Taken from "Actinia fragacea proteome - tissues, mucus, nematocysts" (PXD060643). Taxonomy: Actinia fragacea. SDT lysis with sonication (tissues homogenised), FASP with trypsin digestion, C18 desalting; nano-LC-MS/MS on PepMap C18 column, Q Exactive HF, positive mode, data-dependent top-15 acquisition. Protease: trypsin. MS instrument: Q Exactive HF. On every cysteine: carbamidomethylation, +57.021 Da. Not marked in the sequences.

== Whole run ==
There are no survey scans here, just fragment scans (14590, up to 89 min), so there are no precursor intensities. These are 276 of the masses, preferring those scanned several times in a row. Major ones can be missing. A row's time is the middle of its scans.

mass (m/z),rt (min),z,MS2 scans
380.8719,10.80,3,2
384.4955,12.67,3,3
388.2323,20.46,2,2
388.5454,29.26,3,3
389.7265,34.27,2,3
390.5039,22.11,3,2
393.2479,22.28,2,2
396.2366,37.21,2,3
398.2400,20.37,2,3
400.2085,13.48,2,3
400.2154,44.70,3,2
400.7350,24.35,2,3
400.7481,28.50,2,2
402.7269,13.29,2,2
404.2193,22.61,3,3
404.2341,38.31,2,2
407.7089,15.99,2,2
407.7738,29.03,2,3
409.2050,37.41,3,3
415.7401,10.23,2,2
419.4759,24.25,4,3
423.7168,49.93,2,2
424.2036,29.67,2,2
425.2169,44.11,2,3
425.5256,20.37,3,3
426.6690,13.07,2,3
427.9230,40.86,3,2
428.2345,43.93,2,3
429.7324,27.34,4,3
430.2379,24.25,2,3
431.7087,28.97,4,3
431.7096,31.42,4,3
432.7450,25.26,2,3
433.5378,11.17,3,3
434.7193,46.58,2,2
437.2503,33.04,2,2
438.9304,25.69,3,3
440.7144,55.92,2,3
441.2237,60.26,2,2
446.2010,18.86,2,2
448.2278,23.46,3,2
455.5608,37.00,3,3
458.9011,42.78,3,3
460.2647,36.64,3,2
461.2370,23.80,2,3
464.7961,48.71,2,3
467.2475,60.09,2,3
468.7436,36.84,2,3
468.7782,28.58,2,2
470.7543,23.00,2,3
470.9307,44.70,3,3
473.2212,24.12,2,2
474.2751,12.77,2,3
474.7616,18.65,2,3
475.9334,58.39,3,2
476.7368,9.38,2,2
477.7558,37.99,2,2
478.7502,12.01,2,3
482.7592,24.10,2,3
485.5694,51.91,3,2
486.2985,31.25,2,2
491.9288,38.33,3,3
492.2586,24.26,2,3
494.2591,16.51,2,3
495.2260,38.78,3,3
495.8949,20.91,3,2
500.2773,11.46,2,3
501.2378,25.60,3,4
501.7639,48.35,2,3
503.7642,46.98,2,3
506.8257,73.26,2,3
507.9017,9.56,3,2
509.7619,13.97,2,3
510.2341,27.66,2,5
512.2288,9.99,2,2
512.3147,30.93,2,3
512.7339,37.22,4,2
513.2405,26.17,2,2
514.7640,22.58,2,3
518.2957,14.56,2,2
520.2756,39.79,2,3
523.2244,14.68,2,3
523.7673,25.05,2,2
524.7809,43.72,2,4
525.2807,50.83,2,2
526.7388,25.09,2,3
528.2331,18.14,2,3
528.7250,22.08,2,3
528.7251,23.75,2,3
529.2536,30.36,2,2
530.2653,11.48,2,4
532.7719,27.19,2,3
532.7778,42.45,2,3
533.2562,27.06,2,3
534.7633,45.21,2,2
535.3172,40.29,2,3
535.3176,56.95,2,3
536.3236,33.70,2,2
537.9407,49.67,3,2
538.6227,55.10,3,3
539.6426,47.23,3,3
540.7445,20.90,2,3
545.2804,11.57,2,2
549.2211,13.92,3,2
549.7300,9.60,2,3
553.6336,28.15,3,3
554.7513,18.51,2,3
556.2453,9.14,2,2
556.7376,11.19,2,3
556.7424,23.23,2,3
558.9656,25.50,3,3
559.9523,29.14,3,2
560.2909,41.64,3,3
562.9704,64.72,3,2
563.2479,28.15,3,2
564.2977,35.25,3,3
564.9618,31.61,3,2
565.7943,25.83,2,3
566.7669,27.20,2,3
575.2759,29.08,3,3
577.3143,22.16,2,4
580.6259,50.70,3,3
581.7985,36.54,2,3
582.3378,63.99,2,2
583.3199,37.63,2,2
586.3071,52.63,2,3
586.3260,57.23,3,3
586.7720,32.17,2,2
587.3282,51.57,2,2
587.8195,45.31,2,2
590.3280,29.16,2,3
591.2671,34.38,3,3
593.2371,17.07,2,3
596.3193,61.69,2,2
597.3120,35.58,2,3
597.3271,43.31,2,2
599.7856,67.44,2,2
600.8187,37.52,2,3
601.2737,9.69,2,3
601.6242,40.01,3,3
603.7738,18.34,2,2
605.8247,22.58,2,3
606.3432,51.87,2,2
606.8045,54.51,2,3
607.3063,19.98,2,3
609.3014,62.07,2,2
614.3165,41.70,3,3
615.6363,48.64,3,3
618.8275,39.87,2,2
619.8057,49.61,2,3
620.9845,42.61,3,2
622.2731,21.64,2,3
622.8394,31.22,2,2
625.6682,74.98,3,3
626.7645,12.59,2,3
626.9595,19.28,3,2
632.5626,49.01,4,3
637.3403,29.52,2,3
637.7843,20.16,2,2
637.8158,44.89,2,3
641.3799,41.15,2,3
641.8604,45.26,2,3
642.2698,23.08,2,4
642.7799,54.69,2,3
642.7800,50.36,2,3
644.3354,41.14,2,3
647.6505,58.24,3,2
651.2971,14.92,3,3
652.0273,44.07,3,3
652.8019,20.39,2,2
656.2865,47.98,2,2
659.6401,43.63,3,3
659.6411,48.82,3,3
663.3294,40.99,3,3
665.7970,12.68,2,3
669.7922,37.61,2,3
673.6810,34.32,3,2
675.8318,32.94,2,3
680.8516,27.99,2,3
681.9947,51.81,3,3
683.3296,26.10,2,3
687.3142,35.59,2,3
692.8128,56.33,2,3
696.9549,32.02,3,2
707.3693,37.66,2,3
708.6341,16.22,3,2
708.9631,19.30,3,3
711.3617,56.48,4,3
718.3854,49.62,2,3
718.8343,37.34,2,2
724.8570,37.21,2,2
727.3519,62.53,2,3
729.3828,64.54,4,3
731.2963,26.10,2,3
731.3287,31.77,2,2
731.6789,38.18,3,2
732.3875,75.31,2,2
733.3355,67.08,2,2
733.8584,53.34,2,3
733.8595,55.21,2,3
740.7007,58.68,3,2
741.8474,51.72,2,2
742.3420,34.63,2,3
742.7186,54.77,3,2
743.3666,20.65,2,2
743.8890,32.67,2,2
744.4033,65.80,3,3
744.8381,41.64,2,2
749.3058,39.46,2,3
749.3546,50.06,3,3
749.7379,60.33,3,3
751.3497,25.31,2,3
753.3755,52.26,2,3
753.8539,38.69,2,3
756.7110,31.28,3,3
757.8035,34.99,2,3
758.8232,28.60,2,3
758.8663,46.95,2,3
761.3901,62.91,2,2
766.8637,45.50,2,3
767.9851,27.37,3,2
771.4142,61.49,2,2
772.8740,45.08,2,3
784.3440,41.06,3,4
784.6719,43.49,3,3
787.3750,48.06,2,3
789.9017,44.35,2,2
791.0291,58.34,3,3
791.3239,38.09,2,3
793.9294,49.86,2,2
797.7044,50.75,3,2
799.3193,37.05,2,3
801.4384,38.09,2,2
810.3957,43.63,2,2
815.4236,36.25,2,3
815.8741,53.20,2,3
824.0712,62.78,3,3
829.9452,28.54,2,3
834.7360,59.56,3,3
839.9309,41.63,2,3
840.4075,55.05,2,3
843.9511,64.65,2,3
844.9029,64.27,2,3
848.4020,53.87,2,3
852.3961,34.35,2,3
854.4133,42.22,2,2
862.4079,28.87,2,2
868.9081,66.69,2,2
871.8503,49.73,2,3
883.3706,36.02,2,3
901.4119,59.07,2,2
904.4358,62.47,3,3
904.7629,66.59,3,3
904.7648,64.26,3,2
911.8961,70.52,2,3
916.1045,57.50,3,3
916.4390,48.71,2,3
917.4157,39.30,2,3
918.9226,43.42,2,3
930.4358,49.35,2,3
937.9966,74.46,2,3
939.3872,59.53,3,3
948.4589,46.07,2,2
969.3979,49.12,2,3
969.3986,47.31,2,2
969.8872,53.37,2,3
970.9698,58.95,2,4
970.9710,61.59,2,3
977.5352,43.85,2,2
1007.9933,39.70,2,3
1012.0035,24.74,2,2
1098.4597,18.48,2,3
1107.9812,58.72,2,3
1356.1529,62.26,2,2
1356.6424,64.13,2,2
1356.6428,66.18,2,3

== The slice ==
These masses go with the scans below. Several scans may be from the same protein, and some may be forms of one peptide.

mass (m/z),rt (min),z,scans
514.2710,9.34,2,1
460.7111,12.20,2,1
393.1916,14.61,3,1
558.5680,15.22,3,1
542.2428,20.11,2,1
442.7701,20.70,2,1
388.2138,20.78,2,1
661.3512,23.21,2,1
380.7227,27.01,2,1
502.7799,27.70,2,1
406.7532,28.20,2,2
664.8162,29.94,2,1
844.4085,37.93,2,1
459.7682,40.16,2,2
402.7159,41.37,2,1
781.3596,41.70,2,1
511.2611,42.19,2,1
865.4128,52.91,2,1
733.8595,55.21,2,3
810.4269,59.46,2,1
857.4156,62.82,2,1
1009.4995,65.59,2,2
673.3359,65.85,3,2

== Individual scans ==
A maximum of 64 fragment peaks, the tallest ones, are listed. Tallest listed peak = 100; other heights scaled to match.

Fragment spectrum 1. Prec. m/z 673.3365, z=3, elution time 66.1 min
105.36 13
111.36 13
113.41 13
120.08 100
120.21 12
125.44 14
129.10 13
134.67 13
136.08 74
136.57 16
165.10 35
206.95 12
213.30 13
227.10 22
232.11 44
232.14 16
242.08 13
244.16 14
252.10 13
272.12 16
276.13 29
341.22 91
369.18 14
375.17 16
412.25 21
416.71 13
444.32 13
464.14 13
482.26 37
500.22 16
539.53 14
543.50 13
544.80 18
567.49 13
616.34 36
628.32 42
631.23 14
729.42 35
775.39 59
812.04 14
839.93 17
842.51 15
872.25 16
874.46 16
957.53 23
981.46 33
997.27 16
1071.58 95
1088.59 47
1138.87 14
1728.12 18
Matches:
1. VGDPLPSSPMYVFTDAPPK 0.99
Source protein: Uncharacterized protein LOC116296163 isoform X1 (LOC116296163, A0A6P8I4Z4, Actinia tenebrosa)
Interpreted peaks:
- 120.08: immonium F
- 129.10: a2
- 136.08: immonium Y
- 244.16: y2
- 272.12: b3
- 341.22: y3
- 369.18: b4
- 412.25: y4
- 482.26: b5
- 500.22: PSSPM internal
- 628.32: y6
- 775.39: y7
- 874.46: y8
- 981.46: b10

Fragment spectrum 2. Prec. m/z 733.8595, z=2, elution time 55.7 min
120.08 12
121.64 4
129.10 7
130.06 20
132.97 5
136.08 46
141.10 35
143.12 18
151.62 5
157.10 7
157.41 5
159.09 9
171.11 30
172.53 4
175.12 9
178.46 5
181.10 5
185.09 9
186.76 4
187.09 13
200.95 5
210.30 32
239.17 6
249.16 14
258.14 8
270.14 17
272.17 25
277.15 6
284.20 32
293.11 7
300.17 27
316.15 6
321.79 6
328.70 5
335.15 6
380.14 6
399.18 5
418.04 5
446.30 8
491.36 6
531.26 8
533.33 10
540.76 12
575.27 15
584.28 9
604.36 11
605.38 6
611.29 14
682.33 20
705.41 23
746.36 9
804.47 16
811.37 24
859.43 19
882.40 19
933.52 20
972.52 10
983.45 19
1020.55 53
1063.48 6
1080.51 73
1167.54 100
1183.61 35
Matches: not identified

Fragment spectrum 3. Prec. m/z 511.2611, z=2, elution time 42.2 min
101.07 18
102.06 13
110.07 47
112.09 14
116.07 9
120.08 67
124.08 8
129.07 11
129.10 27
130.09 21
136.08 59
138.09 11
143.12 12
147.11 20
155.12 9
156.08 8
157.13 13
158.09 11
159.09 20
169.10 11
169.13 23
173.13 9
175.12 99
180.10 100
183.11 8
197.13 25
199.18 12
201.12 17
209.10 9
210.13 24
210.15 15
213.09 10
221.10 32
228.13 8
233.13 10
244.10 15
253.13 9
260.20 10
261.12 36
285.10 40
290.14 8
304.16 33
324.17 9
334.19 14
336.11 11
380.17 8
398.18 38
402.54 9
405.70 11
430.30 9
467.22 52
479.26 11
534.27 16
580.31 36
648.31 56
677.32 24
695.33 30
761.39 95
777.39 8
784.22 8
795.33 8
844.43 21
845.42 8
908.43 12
Matches:
1. LM[+15.9949]INMLDR 0.99
Source protein: Sorcin-like isoform X1 (LOC116305206, A0A6P8IVC6, Actinia tenebrosa)
Interpreted peaks:
- 112.09: immonium R-17
- 158.09: y1-17
- 175.12: y1
- 197.13: b2-64
- 233.13: a2
- 261.12: b2
- 290.14: y2
- 479.26: p-64(2+)
- 534.27: y4
- 648.31: y5
- 761.39: y6
- 844.43: y7-64
- 908.43: y7

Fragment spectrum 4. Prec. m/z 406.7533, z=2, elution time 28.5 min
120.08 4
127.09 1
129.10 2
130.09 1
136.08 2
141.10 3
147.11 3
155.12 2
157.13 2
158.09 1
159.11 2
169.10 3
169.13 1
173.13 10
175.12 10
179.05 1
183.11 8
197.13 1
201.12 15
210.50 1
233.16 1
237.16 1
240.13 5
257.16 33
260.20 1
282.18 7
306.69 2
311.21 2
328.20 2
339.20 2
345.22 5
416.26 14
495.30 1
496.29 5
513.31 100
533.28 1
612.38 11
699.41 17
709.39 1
Matches:
1. LSVPAGVR[+14.0157] 0.25
Source protein: Uncharacterized protein LOC116296163 isoform X1 (LOC116296163, A0A6P8I4Z4, Actinia tenebrosa), if the peptide is right
Interpreted peaks:
- 141.10: PA-28 internal
- 169.10: PA internal
- 169.13: VP-28 internal
- 173.13: a2
- 183.11: b2-18
- 197.13: VP internal
- 201.12: b2
- 257.16: y5(2+)
- 282.18: b3-18
- 306.69: y6(2+)
- 328.20: y3-17
- 345.22: y3
- 416.26: y4
- 496.29: y5-17
- 513.31: y5
- 612.38: y6
- 699.41: y7

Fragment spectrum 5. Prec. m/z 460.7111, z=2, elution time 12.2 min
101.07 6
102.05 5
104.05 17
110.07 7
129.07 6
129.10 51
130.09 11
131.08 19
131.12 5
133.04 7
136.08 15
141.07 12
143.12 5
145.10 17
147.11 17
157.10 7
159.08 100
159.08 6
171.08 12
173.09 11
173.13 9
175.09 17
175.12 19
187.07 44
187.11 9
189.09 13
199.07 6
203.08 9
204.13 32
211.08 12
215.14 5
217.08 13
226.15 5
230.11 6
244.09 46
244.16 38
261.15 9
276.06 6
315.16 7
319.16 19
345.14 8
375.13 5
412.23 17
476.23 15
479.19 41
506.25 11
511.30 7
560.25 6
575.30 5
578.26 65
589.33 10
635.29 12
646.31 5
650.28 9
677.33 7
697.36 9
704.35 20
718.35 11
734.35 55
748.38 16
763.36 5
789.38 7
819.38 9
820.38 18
Matches:
1. DAGVVCDGK 0.99
Source protein: Neurotrypsin-like (LOC116287824, A0A6P8H497, Actinia tenebrosa)
Interpreted peaks:
- 101.07: AG-28 internal
- 129.07: AG internal
- 129.10: y1-18
- 130.09: y1-17
- 133.04: immonium C(cam)
- 147.11: y1
- 157.10: GV internal
- 159.08: a2
- 187.07: b2
- 187.11: y2-17
- 204.13: y2
- 244.09: b3
- 276.06: CD internal
- 319.16: y3
- 375.13: VCD internal
- 479.19: y4
- 560.25: y5-18
- 578.26: y5
- 677.33: y6
- 734.35: y7

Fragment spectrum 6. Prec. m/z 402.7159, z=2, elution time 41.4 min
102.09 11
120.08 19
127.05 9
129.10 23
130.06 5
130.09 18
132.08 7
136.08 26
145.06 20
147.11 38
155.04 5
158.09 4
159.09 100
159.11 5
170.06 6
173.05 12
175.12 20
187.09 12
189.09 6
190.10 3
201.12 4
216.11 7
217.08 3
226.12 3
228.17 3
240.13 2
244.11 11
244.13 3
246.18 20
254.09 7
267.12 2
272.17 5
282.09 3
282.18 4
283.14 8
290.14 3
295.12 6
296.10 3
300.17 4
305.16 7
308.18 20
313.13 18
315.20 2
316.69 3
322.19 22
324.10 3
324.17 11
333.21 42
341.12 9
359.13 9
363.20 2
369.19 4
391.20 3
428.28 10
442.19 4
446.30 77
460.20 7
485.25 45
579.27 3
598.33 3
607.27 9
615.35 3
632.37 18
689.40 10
Matches:
1. DGWLSVK 0.99
Source protein: glutathione transferase (LOC116306842, A0A6P8IZ88, Actinia tenebrosa)
Interpreted peaks:
- 129.10: y1-18
- 130.09: y1-17
- 145.06: a2
- 147.11: y1
- 155.04: b2-18
- 159.09: immonium W
- 173.05: b2
- 201.12: LS internal
- 216.11: GW-28 internal
- 228.17: y2-18
- 244.11: GW internal
- 246.18: y2
- 272.17: WL-28 internal
- 300.17: WL internal
- 308.18: y5-17(2+)
- 315.20: y3-18
- 316.69: y5(2+)
- 333.21: y3
- 341.12: b3-18
- 359.13: b3
- 428.28: y4-18
- 446.30: y4
- 615.35: y5-17
- 632.37: y5
- 689.40: y6

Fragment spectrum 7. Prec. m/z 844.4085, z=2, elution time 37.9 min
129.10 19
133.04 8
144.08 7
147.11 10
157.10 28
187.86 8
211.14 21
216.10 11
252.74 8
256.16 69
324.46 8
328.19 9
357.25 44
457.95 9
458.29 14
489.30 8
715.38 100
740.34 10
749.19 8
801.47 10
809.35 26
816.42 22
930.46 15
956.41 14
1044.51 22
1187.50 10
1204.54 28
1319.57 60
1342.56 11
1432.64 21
Matches:
1. GVVLDCNNTPCTPIK 0.99
Source protein: Integrin alpha-6-like isoform X1 (LOC116297962, A0A6P8IBG7, Actinia tenebrosa)
Interpreted peaks:
- 129.10: a2
- 133.04: immonium C(cam)
- 147.11: y1
- 157.10: b2
- 211.14: PI internal
- 216.10: NT internal
- 256.16: b3
- 328.19: VLD internal
- 357.25: y3
- 458.29: y4
- 715.38: y6
- 740.34: b7-18
- 816.42: y7
- 930.46: y8
- 956.41: b9-17
- 1044.51: y9
- 1187.50: y10-17
- 1204.54: y10
- 1319.57: y11
- 1432.64: y12

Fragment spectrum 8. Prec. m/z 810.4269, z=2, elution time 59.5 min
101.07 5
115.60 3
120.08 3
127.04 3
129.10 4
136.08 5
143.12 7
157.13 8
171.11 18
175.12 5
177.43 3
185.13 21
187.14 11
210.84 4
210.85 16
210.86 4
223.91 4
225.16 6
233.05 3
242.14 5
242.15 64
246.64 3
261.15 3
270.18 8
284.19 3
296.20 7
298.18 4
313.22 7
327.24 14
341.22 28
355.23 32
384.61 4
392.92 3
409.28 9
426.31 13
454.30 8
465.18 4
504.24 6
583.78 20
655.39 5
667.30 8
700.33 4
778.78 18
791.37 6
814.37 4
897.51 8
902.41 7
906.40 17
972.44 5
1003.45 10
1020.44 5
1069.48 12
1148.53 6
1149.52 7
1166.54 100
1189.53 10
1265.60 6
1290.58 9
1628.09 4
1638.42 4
Matches:
1. GIALVPPSAFYGADNK 0.99
Source protein: Kynurenine--oxoglutarate transaminase 3-like (LOC116293035, A0A6P8HMP6, Actinia tenebrosa)
Interpreted peaks:
- 120.08: immonium F
- 129.10: y1-18
- 136.08: immonium Y
- 143.12: a2
- 157.13: IA-28 internal
- 171.11: b2
- 185.13: IA internal
- 242.15: b3
- 261.15: y2
- 284.19: ALV internal
- 327.24: a4
- 355.23: b4
- 426.31: a5
- 454.30: b5
- 504.24: y5
- 583.78: y11(2+)
- 667.30: y6
- 814.37: y7
- 972.44: y9
- 1069.48: y10
- 1148.53: y11-18
- 1149.52: y11-17
- 1166.54: y11
- 1265.60: y12

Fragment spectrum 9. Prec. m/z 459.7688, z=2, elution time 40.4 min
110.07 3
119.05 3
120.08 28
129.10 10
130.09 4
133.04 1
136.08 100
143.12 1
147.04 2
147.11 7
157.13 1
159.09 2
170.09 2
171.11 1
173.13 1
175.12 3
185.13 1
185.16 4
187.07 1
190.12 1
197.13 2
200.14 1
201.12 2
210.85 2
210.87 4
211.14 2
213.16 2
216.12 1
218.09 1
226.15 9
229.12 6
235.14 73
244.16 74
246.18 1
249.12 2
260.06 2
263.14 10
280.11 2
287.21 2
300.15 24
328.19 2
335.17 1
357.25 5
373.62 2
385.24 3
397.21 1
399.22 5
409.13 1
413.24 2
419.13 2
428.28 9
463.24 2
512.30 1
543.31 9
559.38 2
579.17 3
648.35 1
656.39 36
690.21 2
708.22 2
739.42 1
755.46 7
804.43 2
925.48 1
Matches:
1. YVLDALPK 0.99
Source protein: Uncharacterized protein LOC116296163 isoform X1 (LOC116296163, A0A6P8I4Z4, Actinia tenebrosa)
Interpreted peaks:
- 129.10: y1-18
- 130.09: y1-17
- 136.08: immonium Y
- 147.11: y1
- 157.13: AL-28 internal
- 185.13: AL internal
- 185.16: VL-28 internal
- 187.07: DA internal
- 201.12: LD-28 internal
- 211.14: LP internal
- 213.16: VL internal
- 226.15: y2-18
- 229.12: LD internal
- 235.14: a2
- 244.16: y2
- 263.14: b2
- 300.15: LDA internal
- 328.19: VLD internal
- 357.25: y3
- 397.21: DALP internal
- 399.22: VLDA internal
- 413.24: LDAL internal
- 428.28: y4
- 543.31: y5
- 656.39: y6
- 755.46: y7

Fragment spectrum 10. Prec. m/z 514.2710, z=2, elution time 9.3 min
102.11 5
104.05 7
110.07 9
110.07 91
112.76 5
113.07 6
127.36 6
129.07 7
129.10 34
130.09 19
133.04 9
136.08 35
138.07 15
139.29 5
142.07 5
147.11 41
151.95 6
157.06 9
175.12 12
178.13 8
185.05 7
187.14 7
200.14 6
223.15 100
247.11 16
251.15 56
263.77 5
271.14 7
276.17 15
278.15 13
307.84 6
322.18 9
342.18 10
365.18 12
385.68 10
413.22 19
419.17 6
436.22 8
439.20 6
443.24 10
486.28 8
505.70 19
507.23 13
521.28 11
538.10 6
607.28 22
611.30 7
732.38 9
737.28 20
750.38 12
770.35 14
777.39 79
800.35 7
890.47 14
Matches:
1. HIAQAAASMK 0.99
Source protein: D-3-phosphoglycerate dehydrogenase (LOC116306782, A0A6P8IZV0, Actinia tenebrosa)
Interpreted peaks:
- 104.05: immonium M
- 110.07: immonium H
- 129.10: y1-18
- 130.09: y1-17
- 147.11: y1
- 223.15: a2
- 251.15: b2
- 271.14: AQA internal
- 278.15: y2
- 322.18: b3
- 342.18: AQAA internal
- 365.18: y3
- 436.22: y4
- 521.28: b5
- 732.38: b8-18
- 750.38: b8
- 777.39: y8
- 890.47: y9

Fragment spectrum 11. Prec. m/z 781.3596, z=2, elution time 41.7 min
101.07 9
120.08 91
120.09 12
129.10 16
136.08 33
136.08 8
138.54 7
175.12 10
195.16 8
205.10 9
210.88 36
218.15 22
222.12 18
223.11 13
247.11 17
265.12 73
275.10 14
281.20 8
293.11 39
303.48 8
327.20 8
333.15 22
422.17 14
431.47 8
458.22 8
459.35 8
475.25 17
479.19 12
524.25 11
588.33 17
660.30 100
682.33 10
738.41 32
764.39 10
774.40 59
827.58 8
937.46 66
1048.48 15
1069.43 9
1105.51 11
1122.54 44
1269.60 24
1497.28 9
Matches:
1. EYFGQYGEIQEAK 0.99
Source protein: Heterogeneous nuclear ribonucleoprotein A1-like (LOC116292888, A0A6P8HM69, Actinia tenebrosa)
Interpreted peaks:
- 101.07: immonium Q
- 120.08: immonium F
- 129.10: y1-18
- 136.08: immonium Y
- 205.10: FG internal
- 218.15: y2
- 265.12: a2
- 275.10: b2-18
- 293.11: b2
- 333.15: FGQ internal
- 422.17: b3-18
- 458.22: y4-17
- 475.25: y4
- 479.19: b4-18
- 524.25: y9-18(2+)
- 588.33: y5
- 774.40: y7
- 937.46: y8
- 1048.48: y9-17
- 1105.51: y10-17
- 1122.54: y10
- 1269.60: y11

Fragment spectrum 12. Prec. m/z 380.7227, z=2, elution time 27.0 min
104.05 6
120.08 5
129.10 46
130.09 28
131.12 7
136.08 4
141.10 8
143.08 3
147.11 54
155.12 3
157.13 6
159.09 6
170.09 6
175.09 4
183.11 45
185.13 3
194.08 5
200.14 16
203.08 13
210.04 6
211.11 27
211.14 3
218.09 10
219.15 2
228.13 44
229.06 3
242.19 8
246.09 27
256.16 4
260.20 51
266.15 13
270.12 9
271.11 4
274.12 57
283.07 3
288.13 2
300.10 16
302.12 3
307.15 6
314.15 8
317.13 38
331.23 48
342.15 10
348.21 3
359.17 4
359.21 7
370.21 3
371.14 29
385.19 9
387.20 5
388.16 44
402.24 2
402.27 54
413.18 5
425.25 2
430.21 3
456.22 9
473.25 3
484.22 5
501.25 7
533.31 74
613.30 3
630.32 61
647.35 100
Matches:
1. LNMAALK 0.99
Source protein: Uncharacterized protein LOC116296163 isoform X1 (LOC116296163, A0A6P8I4Z4, Actinia tenebrosa)
Interpreted peaks:
- 104.05: immonium M
- 129.10: y1-18
- 130.09: y1-17
- 143.08: AA internal
- 147.11: y1
- 157.13: AL-28 internal
- 175.09: MA-28 internal
- 185.13: AL internal
- 200.14: a2
- 203.08: MA internal
- 211.11: b2-17
- 218.09: NM-28 internal
- 228.13: b2
- 242.19: y2-18
- 246.09: NM internal
- 256.16: AAL internal
- 260.20: y2
- 274.12: MAA internal
- 317.13: NMA internal
- 331.23: y3
- 342.15: b3-17
- 359.17: b3
- 387.20: MAAL internal
- 388.16: NMAA internal
- 402.27: y4
- 413.18: b4-17
- 430.21: b4
- 473.25: a5
- 484.22: b5-17
- 501.25: b5
- 533.31: y5
- 630.32: y6-17
- 647.35: y6

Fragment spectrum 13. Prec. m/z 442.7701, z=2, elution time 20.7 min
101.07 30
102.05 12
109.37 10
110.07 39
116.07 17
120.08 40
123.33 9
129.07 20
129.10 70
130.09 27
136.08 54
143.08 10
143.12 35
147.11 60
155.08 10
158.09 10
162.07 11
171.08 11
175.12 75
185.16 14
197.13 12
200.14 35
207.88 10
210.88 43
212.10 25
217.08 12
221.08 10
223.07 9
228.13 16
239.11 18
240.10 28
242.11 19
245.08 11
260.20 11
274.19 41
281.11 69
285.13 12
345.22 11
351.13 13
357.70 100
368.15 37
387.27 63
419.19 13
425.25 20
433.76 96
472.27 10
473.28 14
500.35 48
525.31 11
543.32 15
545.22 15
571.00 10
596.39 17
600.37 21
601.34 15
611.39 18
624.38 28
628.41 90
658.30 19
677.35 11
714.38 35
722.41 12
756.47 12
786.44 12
Matches:
1. QQQLLVR 0.99
Source protein: Dynactin subunit 1 (LOC116291280, A0A6P8HNU3, Actinia tenebrosa)
Interpreted peaks:
- 101.07: a1
- 158.09: y1-17
- 175.12: y1
- 239.11: b2-18
- 240.10: b2-17
- 274.19: y2
- 368.15: b3-17
- 387.27: y3
- 433.76: p-18(2+)
- 500.35: y4
- 611.39: y5-17
- 628.41: y5
- 756.47: y6

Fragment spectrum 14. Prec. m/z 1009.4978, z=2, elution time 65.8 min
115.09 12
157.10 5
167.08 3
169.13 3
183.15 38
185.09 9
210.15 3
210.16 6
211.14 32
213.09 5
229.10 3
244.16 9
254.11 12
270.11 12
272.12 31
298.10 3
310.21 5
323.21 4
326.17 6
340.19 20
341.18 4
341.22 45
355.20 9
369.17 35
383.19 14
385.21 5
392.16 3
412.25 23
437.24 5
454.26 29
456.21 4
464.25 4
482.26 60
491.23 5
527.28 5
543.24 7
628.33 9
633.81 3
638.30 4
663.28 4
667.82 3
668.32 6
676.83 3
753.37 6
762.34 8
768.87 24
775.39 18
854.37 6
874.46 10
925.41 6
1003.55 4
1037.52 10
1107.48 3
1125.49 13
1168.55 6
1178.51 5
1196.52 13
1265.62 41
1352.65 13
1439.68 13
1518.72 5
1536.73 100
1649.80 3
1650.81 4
Same neutral mass as scan 1, in a different charge state and at about the same time. The peaks in common include scan 1's b4, b5, y2, y3, y4, y6, y7 and y8.
Matches:
1. VGDPLPSSPMYVFTDAPPK 0.99
Source protein: Uncharacterized protein LOC116296163 isoform X1 (LOC116296163, A0A6P8I4Z4, Actinia tenebrosa)
Interpreted peaks:
- 157.10: b2
- 167.08: PS-18 internal
- 183.15: PL-28 internal
- 185.09: PS internal
- 211.14: PL internal
- 213.09: DP internal
- 229.10: PM internal
- 244.16: y2
- 254.11: b3-18
- 270.11: GDP internal
- 272.12: b3
- 323.21: y3-18
- 326.17: DPL internal
- 341.18: a4
- 341.22: y3
- 369.17: b4
- 383.19: GDPL internal
- 385.21: LPSS internal
- 392.16: PMY internal
- 412.25: y4
- 454.26: a5
- 464.25: b5-18
- 482.26: b5
- 491.23: PMYV internal
- 527.28: y5
- 628.33: y6
- 638.30: PMYVF internal
- 663.28: PSSPMY internal
- 667.82: y12-18(2+)
- 676.83: y12(2+)
- 753.37: b8
- 768.87: y14(2+)
- 775.39: y7
- 874.46: y8
- 1037.52: y9
- 1265.62: y11
- 1352.65: y12
- 1439.68: y13
- 1518.72: y14-18
- 1536.73: y14

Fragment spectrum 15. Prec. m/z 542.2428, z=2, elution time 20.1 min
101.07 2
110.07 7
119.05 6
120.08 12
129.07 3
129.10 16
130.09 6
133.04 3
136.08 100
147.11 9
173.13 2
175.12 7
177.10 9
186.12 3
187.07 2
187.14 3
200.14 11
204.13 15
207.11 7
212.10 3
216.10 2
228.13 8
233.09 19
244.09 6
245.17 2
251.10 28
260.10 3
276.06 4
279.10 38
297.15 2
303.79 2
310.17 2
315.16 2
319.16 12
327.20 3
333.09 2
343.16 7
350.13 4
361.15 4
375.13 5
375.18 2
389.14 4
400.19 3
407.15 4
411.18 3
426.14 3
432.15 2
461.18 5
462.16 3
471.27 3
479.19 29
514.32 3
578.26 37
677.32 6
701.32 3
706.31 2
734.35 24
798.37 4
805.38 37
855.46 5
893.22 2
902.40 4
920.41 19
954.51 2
Against scan 5, the neutral mass is about 163.06 Da heavier. Shared peaks include that scan's y1, y2, y3, y4, y5, y6 and y7. Shifted by that mass: scan 5's b2 to 350.13 (b3 here), b3 to 407.15 (b4 here).
Matches:
1. YDAGVVCDGK 0.99
Source protein: Neurotrypsin-like (LOC116287824, A0A6P8H497, Actinia tenebrosa)
Interpreted peaks:
- 101.07: AG-28 internal
- 129.07: AG internal
- 129.10: y1-18
- 130.09: y1-17
- 133.04: immonium C(cam)
- 136.08: immonium Y
- 147.11: y1
- 186.12: y2-18
- 187.07: DA internal
- 204.13: y2
- 228.13: AGV internal
- 244.09: DAG internal
- 251.10: a2
- 260.10: VC internal
- 276.06: CD internal
- 279.10: b2
- 319.16: y3
- 327.20: AGVV internal
- 333.09: CDG internal
- 343.16: DAGV internal
- 350.13: b3
- 375.13: VCD internal
- 389.14: b4-18
- 407.15: b4
- 432.15: VCDG internal
- 461.18: y4-18
- 462.16: y4-17
- 479.19: y4
- 578.26: y5
- 677.32: y6
- 734.35: y7
- 805.38: y8
- 902.40: y9-18
- 920.41: y9

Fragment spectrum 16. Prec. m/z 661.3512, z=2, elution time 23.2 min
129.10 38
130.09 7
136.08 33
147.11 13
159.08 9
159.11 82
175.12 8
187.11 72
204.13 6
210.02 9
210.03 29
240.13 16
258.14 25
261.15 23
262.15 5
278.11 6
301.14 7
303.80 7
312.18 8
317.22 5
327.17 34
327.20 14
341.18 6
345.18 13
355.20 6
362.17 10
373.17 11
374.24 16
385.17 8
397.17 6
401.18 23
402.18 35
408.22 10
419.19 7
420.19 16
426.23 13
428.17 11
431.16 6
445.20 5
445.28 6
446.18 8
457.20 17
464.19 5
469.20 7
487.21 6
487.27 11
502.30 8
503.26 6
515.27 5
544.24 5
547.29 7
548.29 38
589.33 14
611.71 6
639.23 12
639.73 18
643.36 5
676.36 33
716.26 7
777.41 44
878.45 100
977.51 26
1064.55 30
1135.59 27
Matches:
1. SVASVTTSSGAIGGK 0.99
Source protein: Caspase-3-like isoform X1 (LOC116303938, A0A6P8IR53, Actinia tenebrosa)
Interpreted peaks:
- 129.10: y1-18
- 130.09: y1-17
- 147.11: y1
- 159.08: AS internal
- 159.11: a2
- 187.11: b2
- 204.13: y2
- 240.13: b3-18
- 258.14: b3
- 261.15: y3
- 327.17: b4-18
- 345.18: b4
- 374.24: y4
- 426.23: b5-18
- 445.28: y5
- 502.30: y6
- 589.33: y7
- 676.36: y8
- 777.41: y9
- 878.45: y10
- 977.51: y11
- 1064.55: y12
- 1135.59: y13

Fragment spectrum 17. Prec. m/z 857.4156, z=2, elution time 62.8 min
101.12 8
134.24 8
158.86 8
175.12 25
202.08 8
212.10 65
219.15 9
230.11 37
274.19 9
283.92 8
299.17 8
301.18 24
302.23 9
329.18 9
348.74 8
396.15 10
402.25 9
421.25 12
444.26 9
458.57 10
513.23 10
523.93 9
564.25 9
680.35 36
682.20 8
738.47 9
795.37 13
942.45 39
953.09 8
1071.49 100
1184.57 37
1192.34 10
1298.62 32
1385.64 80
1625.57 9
Matches:
1. ASAVSNIEFDQMFVR 0.99
Source protein: Uncharacterized protein LOC116296163 isoform X1 (LOC116296163, A0A6P8I4Z4, Actinia tenebrosa)
Interpreted peaks:
- 175.12: y1
- 202.08: SN internal
- 212.10: b3-18
- 230.11: b3
- 274.19: y2
- 301.18: a4
- 329.18: b4
- 421.25: y3
- 513.23: b6-17
- 680.35: y5
- 795.37: y6
- 942.45: y7
- 1071.49: y8
- 1184.57: y9
- 1298.62: y10
- 1385.64: y11

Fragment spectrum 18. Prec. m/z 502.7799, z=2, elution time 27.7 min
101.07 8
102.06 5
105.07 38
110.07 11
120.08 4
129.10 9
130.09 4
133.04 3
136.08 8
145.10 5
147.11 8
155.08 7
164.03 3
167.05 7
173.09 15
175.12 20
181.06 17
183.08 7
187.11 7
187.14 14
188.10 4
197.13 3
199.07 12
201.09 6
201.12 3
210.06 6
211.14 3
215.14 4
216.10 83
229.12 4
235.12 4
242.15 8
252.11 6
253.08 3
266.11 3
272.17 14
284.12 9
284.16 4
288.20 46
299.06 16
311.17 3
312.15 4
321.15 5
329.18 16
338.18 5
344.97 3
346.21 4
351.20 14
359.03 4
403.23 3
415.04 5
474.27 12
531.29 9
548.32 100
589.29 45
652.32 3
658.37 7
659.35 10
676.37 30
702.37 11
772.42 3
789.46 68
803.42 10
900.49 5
Matches:
1. SQLQPLYR 0.99
Source protein: Nuclear transport factor 2 (LOC116304746, A0A6P8IWP2, Actinia tenebrosa)
Interpreted peaks:
- 101.07: immonium Q
- 136.08: immonium Y
- 175.12: y1
- 188.10: a2
- 199.07: b2-17
- 211.14: PL internal
- 216.10: b2
- 242.15: QL internal
- 311.17: b3-18
- 312.15: b3-17
- 321.15: y2-17
- 329.18: b3
- 338.18: y2
- 531.29: y4-17
- 548.32: y4
- 659.35: y5-17
- 676.37: y5
- 772.42: y6-17
- 789.46: y6
- 900.49: y7-17

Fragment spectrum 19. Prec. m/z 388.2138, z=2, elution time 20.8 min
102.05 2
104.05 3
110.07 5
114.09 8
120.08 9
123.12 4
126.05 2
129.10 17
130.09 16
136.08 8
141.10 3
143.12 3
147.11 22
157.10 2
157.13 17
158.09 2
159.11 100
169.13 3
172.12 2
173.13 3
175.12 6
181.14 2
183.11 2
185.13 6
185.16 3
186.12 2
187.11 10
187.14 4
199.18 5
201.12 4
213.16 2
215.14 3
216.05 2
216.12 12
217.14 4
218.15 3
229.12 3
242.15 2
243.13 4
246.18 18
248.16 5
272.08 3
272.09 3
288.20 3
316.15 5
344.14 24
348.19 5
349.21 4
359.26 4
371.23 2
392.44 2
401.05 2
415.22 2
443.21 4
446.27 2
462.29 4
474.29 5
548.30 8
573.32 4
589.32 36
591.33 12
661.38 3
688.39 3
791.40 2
Matches:
1. SVDDIVK 0.98
Source protein: Uncharacterized protein LOC116296163 isoform X1 (LOC116296163, A0A6P8I4Z4, Actinia tenebrosa)
Interpreted peaks:
- 129.10: y1-18
- 130.09: y1-17
- 147.11: y1
- 159.11: a2
- 185.16: IV-28 internal
- 187.11: b2
- 201.12: DI-28 internal
- 213.16: IV internal
- 229.12: DI internal
- 246.18: y2
- 344.14: DDI internal
- 359.26: y3
- 443.21: VDDI internal
- 474.29: y4
- 589.32: y5
- 688.39: y6

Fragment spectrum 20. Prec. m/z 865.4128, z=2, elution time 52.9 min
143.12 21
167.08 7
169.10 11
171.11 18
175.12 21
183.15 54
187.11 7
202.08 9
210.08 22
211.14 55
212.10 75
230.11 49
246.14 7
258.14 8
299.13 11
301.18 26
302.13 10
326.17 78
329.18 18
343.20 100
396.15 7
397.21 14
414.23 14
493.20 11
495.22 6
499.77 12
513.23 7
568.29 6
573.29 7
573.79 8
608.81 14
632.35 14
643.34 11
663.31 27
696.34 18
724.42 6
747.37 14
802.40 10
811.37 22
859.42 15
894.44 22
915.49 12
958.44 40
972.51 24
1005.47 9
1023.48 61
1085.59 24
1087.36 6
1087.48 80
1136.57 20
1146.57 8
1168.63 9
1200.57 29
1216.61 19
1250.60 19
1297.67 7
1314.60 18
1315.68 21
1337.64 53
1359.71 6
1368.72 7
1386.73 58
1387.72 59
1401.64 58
Compared with scan 17, this peptide measures about 15.99 Da heavier. Shared peaks include that scan's b3, b4 and y1. Shifted by that mass: scan 17's y5 to 696.34, y6 to 811.37, y7 to 958.44, y8 to 1087.48, y9 to 1200.57.
Matches:
1. ASAVSNIEFDQM[+15.9949]FVR 0.99
Source protein: Uncharacterized protein LOC116296163 isoform X1 (LOC116296163, A0A6P8I4Z4, Actinia tenebrosa)
Interpreted peaks:
- 175.12: y1
- 212.10: b3-18
- 230.11: b3
- 258.14: SAV internal
- 301.18: a4
- 329.18: b4
- 414.23: VSNI internal
- 513.23: b6-17
- 568.29: y4
- 632.35: y5-64
- 643.34: b7
- 696.34: y5
- 747.37: y6-64
- 811.37: y6
- 894.44: y7-64
- 958.44: y7
- 1023.48: y8-64
- 1087.48: y8
- 1136.57: y9-64
- 1200.57: y9
- 1250.60: y10-64
- 1314.60: y10
- 1337.64: y11-64
- 1401.64: y11

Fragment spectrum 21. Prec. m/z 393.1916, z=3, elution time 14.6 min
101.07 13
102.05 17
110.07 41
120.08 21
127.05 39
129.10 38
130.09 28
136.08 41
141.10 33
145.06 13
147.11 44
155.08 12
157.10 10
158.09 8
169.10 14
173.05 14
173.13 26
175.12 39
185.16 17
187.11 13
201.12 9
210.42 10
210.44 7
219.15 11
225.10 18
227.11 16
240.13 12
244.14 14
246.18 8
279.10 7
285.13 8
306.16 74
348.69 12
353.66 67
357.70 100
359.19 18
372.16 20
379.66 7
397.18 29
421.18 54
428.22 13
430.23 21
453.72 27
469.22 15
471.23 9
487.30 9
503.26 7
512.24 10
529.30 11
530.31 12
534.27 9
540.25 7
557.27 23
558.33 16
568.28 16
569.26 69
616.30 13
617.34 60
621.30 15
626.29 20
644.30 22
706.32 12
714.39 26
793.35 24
Matches:
1. SRPSESIDMR 0.99
Source protein: Caspase-3-like isoform X1 (LOC116303938, A0A6P8IR53, Actinia tenebrosa)
Interpreted peaks:
- 102.05: immonium E
- 158.09: y1-17
- 175.12: y1
- 227.11: b2-17
- 244.14: b2
- 306.16: y2
- 421.18: y3
- 428.22: b4
- 534.27: y4
- 557.27: b5
- 616.30: a6
- 621.30: y5
- 626.29: b6-18
- 644.30: b6

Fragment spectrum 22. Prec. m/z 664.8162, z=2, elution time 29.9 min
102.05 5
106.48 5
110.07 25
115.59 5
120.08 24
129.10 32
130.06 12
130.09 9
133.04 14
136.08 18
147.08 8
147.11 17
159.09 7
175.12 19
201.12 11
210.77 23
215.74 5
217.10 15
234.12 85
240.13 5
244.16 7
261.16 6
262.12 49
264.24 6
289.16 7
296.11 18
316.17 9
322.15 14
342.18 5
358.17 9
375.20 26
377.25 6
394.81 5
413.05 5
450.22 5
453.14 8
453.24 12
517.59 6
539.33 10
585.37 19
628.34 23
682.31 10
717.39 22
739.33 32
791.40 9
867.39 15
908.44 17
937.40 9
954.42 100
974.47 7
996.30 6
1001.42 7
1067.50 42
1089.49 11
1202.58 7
Matches:
1. NFISQGTYENR 0.99
Source protein: Vacuolar proton pump subunit B (LOC116297210, A0A6P8I146, Actinia tenebrosa)
Interpreted peaks:
- 102.05: immonium E
- 120.08: immonium F
- 136.08: immonium Y
- 175.12: y1
- 201.12: IS internal
- 234.12: a2
- 261.16: FI internal
- 262.12: b2
- 289.16: y2
- 358.17: b3-17
- 375.20: b3
- 682.31: y5
- 739.33: y6
- 867.39: y7
- 937.40: y8-17
- 954.42: y8
- 1067.50: y9

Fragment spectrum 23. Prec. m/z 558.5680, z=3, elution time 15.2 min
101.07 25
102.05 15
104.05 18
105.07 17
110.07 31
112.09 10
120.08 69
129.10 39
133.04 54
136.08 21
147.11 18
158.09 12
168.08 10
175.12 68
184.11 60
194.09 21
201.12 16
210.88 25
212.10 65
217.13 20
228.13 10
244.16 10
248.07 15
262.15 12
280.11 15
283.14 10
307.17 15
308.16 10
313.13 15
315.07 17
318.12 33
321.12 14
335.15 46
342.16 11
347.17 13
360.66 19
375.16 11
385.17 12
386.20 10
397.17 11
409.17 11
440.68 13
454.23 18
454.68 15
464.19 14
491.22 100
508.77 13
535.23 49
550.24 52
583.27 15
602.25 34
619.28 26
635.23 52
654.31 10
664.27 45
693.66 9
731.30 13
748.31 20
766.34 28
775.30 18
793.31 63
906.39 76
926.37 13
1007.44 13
Matches:
1. MNHHDICFQGSGDR 0.99
Source protein: Uncharacterized protein LOC116286648 (LOC116286648, A0A6P8H9C5, Actinia tenebrosa)
Interpreted peaks:
- 101.07: immonium Q
- 104.05: immonium M
- 110.07: immonium H
- 112.09: immonium R-17
- 120.08: immonium F
- 133.04: immonium C(cam)
- 158.09: y1-17
- 175.12: y1
- 318.12: b5(2+)
- 347.17: y3
- 375.16: y7-17(2+)
- 454.68: b7(2+)
- 491.22: y5
- 602.25: y6-17
- 619.28: y6
- 635.23: b5
- 664.27: b11(2+)
- 748.31: b6
- 766.34: y7
- 926.37: y8

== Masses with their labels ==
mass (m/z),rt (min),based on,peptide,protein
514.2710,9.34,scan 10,HIAQAAASMK,D-3-phosphoglycerate dehydrogenase (A0A6P8IZV0)
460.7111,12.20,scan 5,DAGVVCDGK,Neurotrypsin-like (A0A6P8H497)
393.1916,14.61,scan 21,SRPSESIDMR,Caspase-3-like isoform X1 (A0A6P8IR53)
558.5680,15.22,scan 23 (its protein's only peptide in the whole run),MNHHDICFQGSGDR,Uncharacterized protein LOC116286648 (A0A6P8H9C5) (rests on one peptide)
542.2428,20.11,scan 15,YDAGVVCDGK,Neurotrypsin-like (A0A6P8H497)
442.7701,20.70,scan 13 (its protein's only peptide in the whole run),QQQLLVR,Dynactin subunit 1 (A0A6P8HNU3) (rests on one peptide)
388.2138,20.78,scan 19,SVDDIVK,Uncharacterized protein LOC116296163 isoform X1 (A0A6P8I4Z4)
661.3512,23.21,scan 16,SVASVTTSSGAIGGK,Caspase-3-like isoform X1 (A0A6P8IR53)
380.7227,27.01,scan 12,LNMAALK,Uncharacterized protein LOC116296163 isoform X1 (A0A6P8I4Z4)
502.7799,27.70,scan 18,SQLQPLYR,Nuclear transport factor 2 (A0A6P8IWP2)
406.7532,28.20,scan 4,LSVPAGVR[+14.0157] (only a guess),"Uncharacterized protein LOC116296163 isoform X1 (A0A6P8I4Z4), if the peptide is right"
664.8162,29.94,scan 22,NFISQGTYENR,Vacuolar proton pump subunit B (A0A6P8I146)
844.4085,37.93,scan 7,GVVLDCNNTPCTPIK,Integrin alpha-6-like isoform X1 (A0A6P8IBG7)
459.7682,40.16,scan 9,YVLDALPK,Uncharacterized protein LOC116296163 isoform X1 (A0A6P8I4Z4)
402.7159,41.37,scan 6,DGWLSVK,glutathione transferase (A0A6P8IZ88)
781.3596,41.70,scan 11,EYFGQYGEIQEAK,Heterogeneous nuclear ribonucleoprotein A1-like (A0A6P8HM69)
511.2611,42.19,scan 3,LM[+15.9949]INMLDR,Sorcin-like isoform X1 (A0A6P8IVC6)
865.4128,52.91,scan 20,ASAVSNIEFDQM[+15.9949]FVR,Uncharacterized protein LOC116296163 isoform X1 (A0A6P8I4Z4)
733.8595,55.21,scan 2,not assigned,-
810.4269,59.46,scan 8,GIALVPPSAFYGADNK,Kynurenine--oxoglutarate transaminase 3-like (A0A6P8HMP6)
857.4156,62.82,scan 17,ASAVSNIEFDQMFVR,Uncharacterized protein LOC116296163 isoform X1 (A0A6P8I4Z4)
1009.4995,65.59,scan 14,VGDPLPSSPMYVFTDAPPK,Uncharacterized protein LOC116296163 isoform X1 (A0A6P8I4Z4)
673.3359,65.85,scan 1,VGDPLPSSPMYVFTDAPPK,Uncharacterized protein LOC116296163 isoform X1 (A0A6P8I4Z4)

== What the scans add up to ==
- Scans 1, 9, 12, 14, 17, 19 and 20: 5 peptides of Uncharacterized protein LOC116296163 isoform X1 (LOC116296163, A0A6P8I4Z4, Actinia tenebrosa). These scans cover residues 289-303, 490-508, 682-696 and 728-734 of its 894 residues. Scan 4 may belong here too.
- Scans 5 and 15: 2 peptides of Neurotrypsin-like (LOC116287824, A0A6P8H497, Actinia tenebrosa). These scans cover residues 121-130 of its 295 residues.
- Scans 16 and 21: 2 peptides of Caspase-3-like isoform X1 (LOC116303938, A0A6P8IR53, Actinia tenebrosa). These scans cover residues 112-126 and 156-165 of its 411 residues.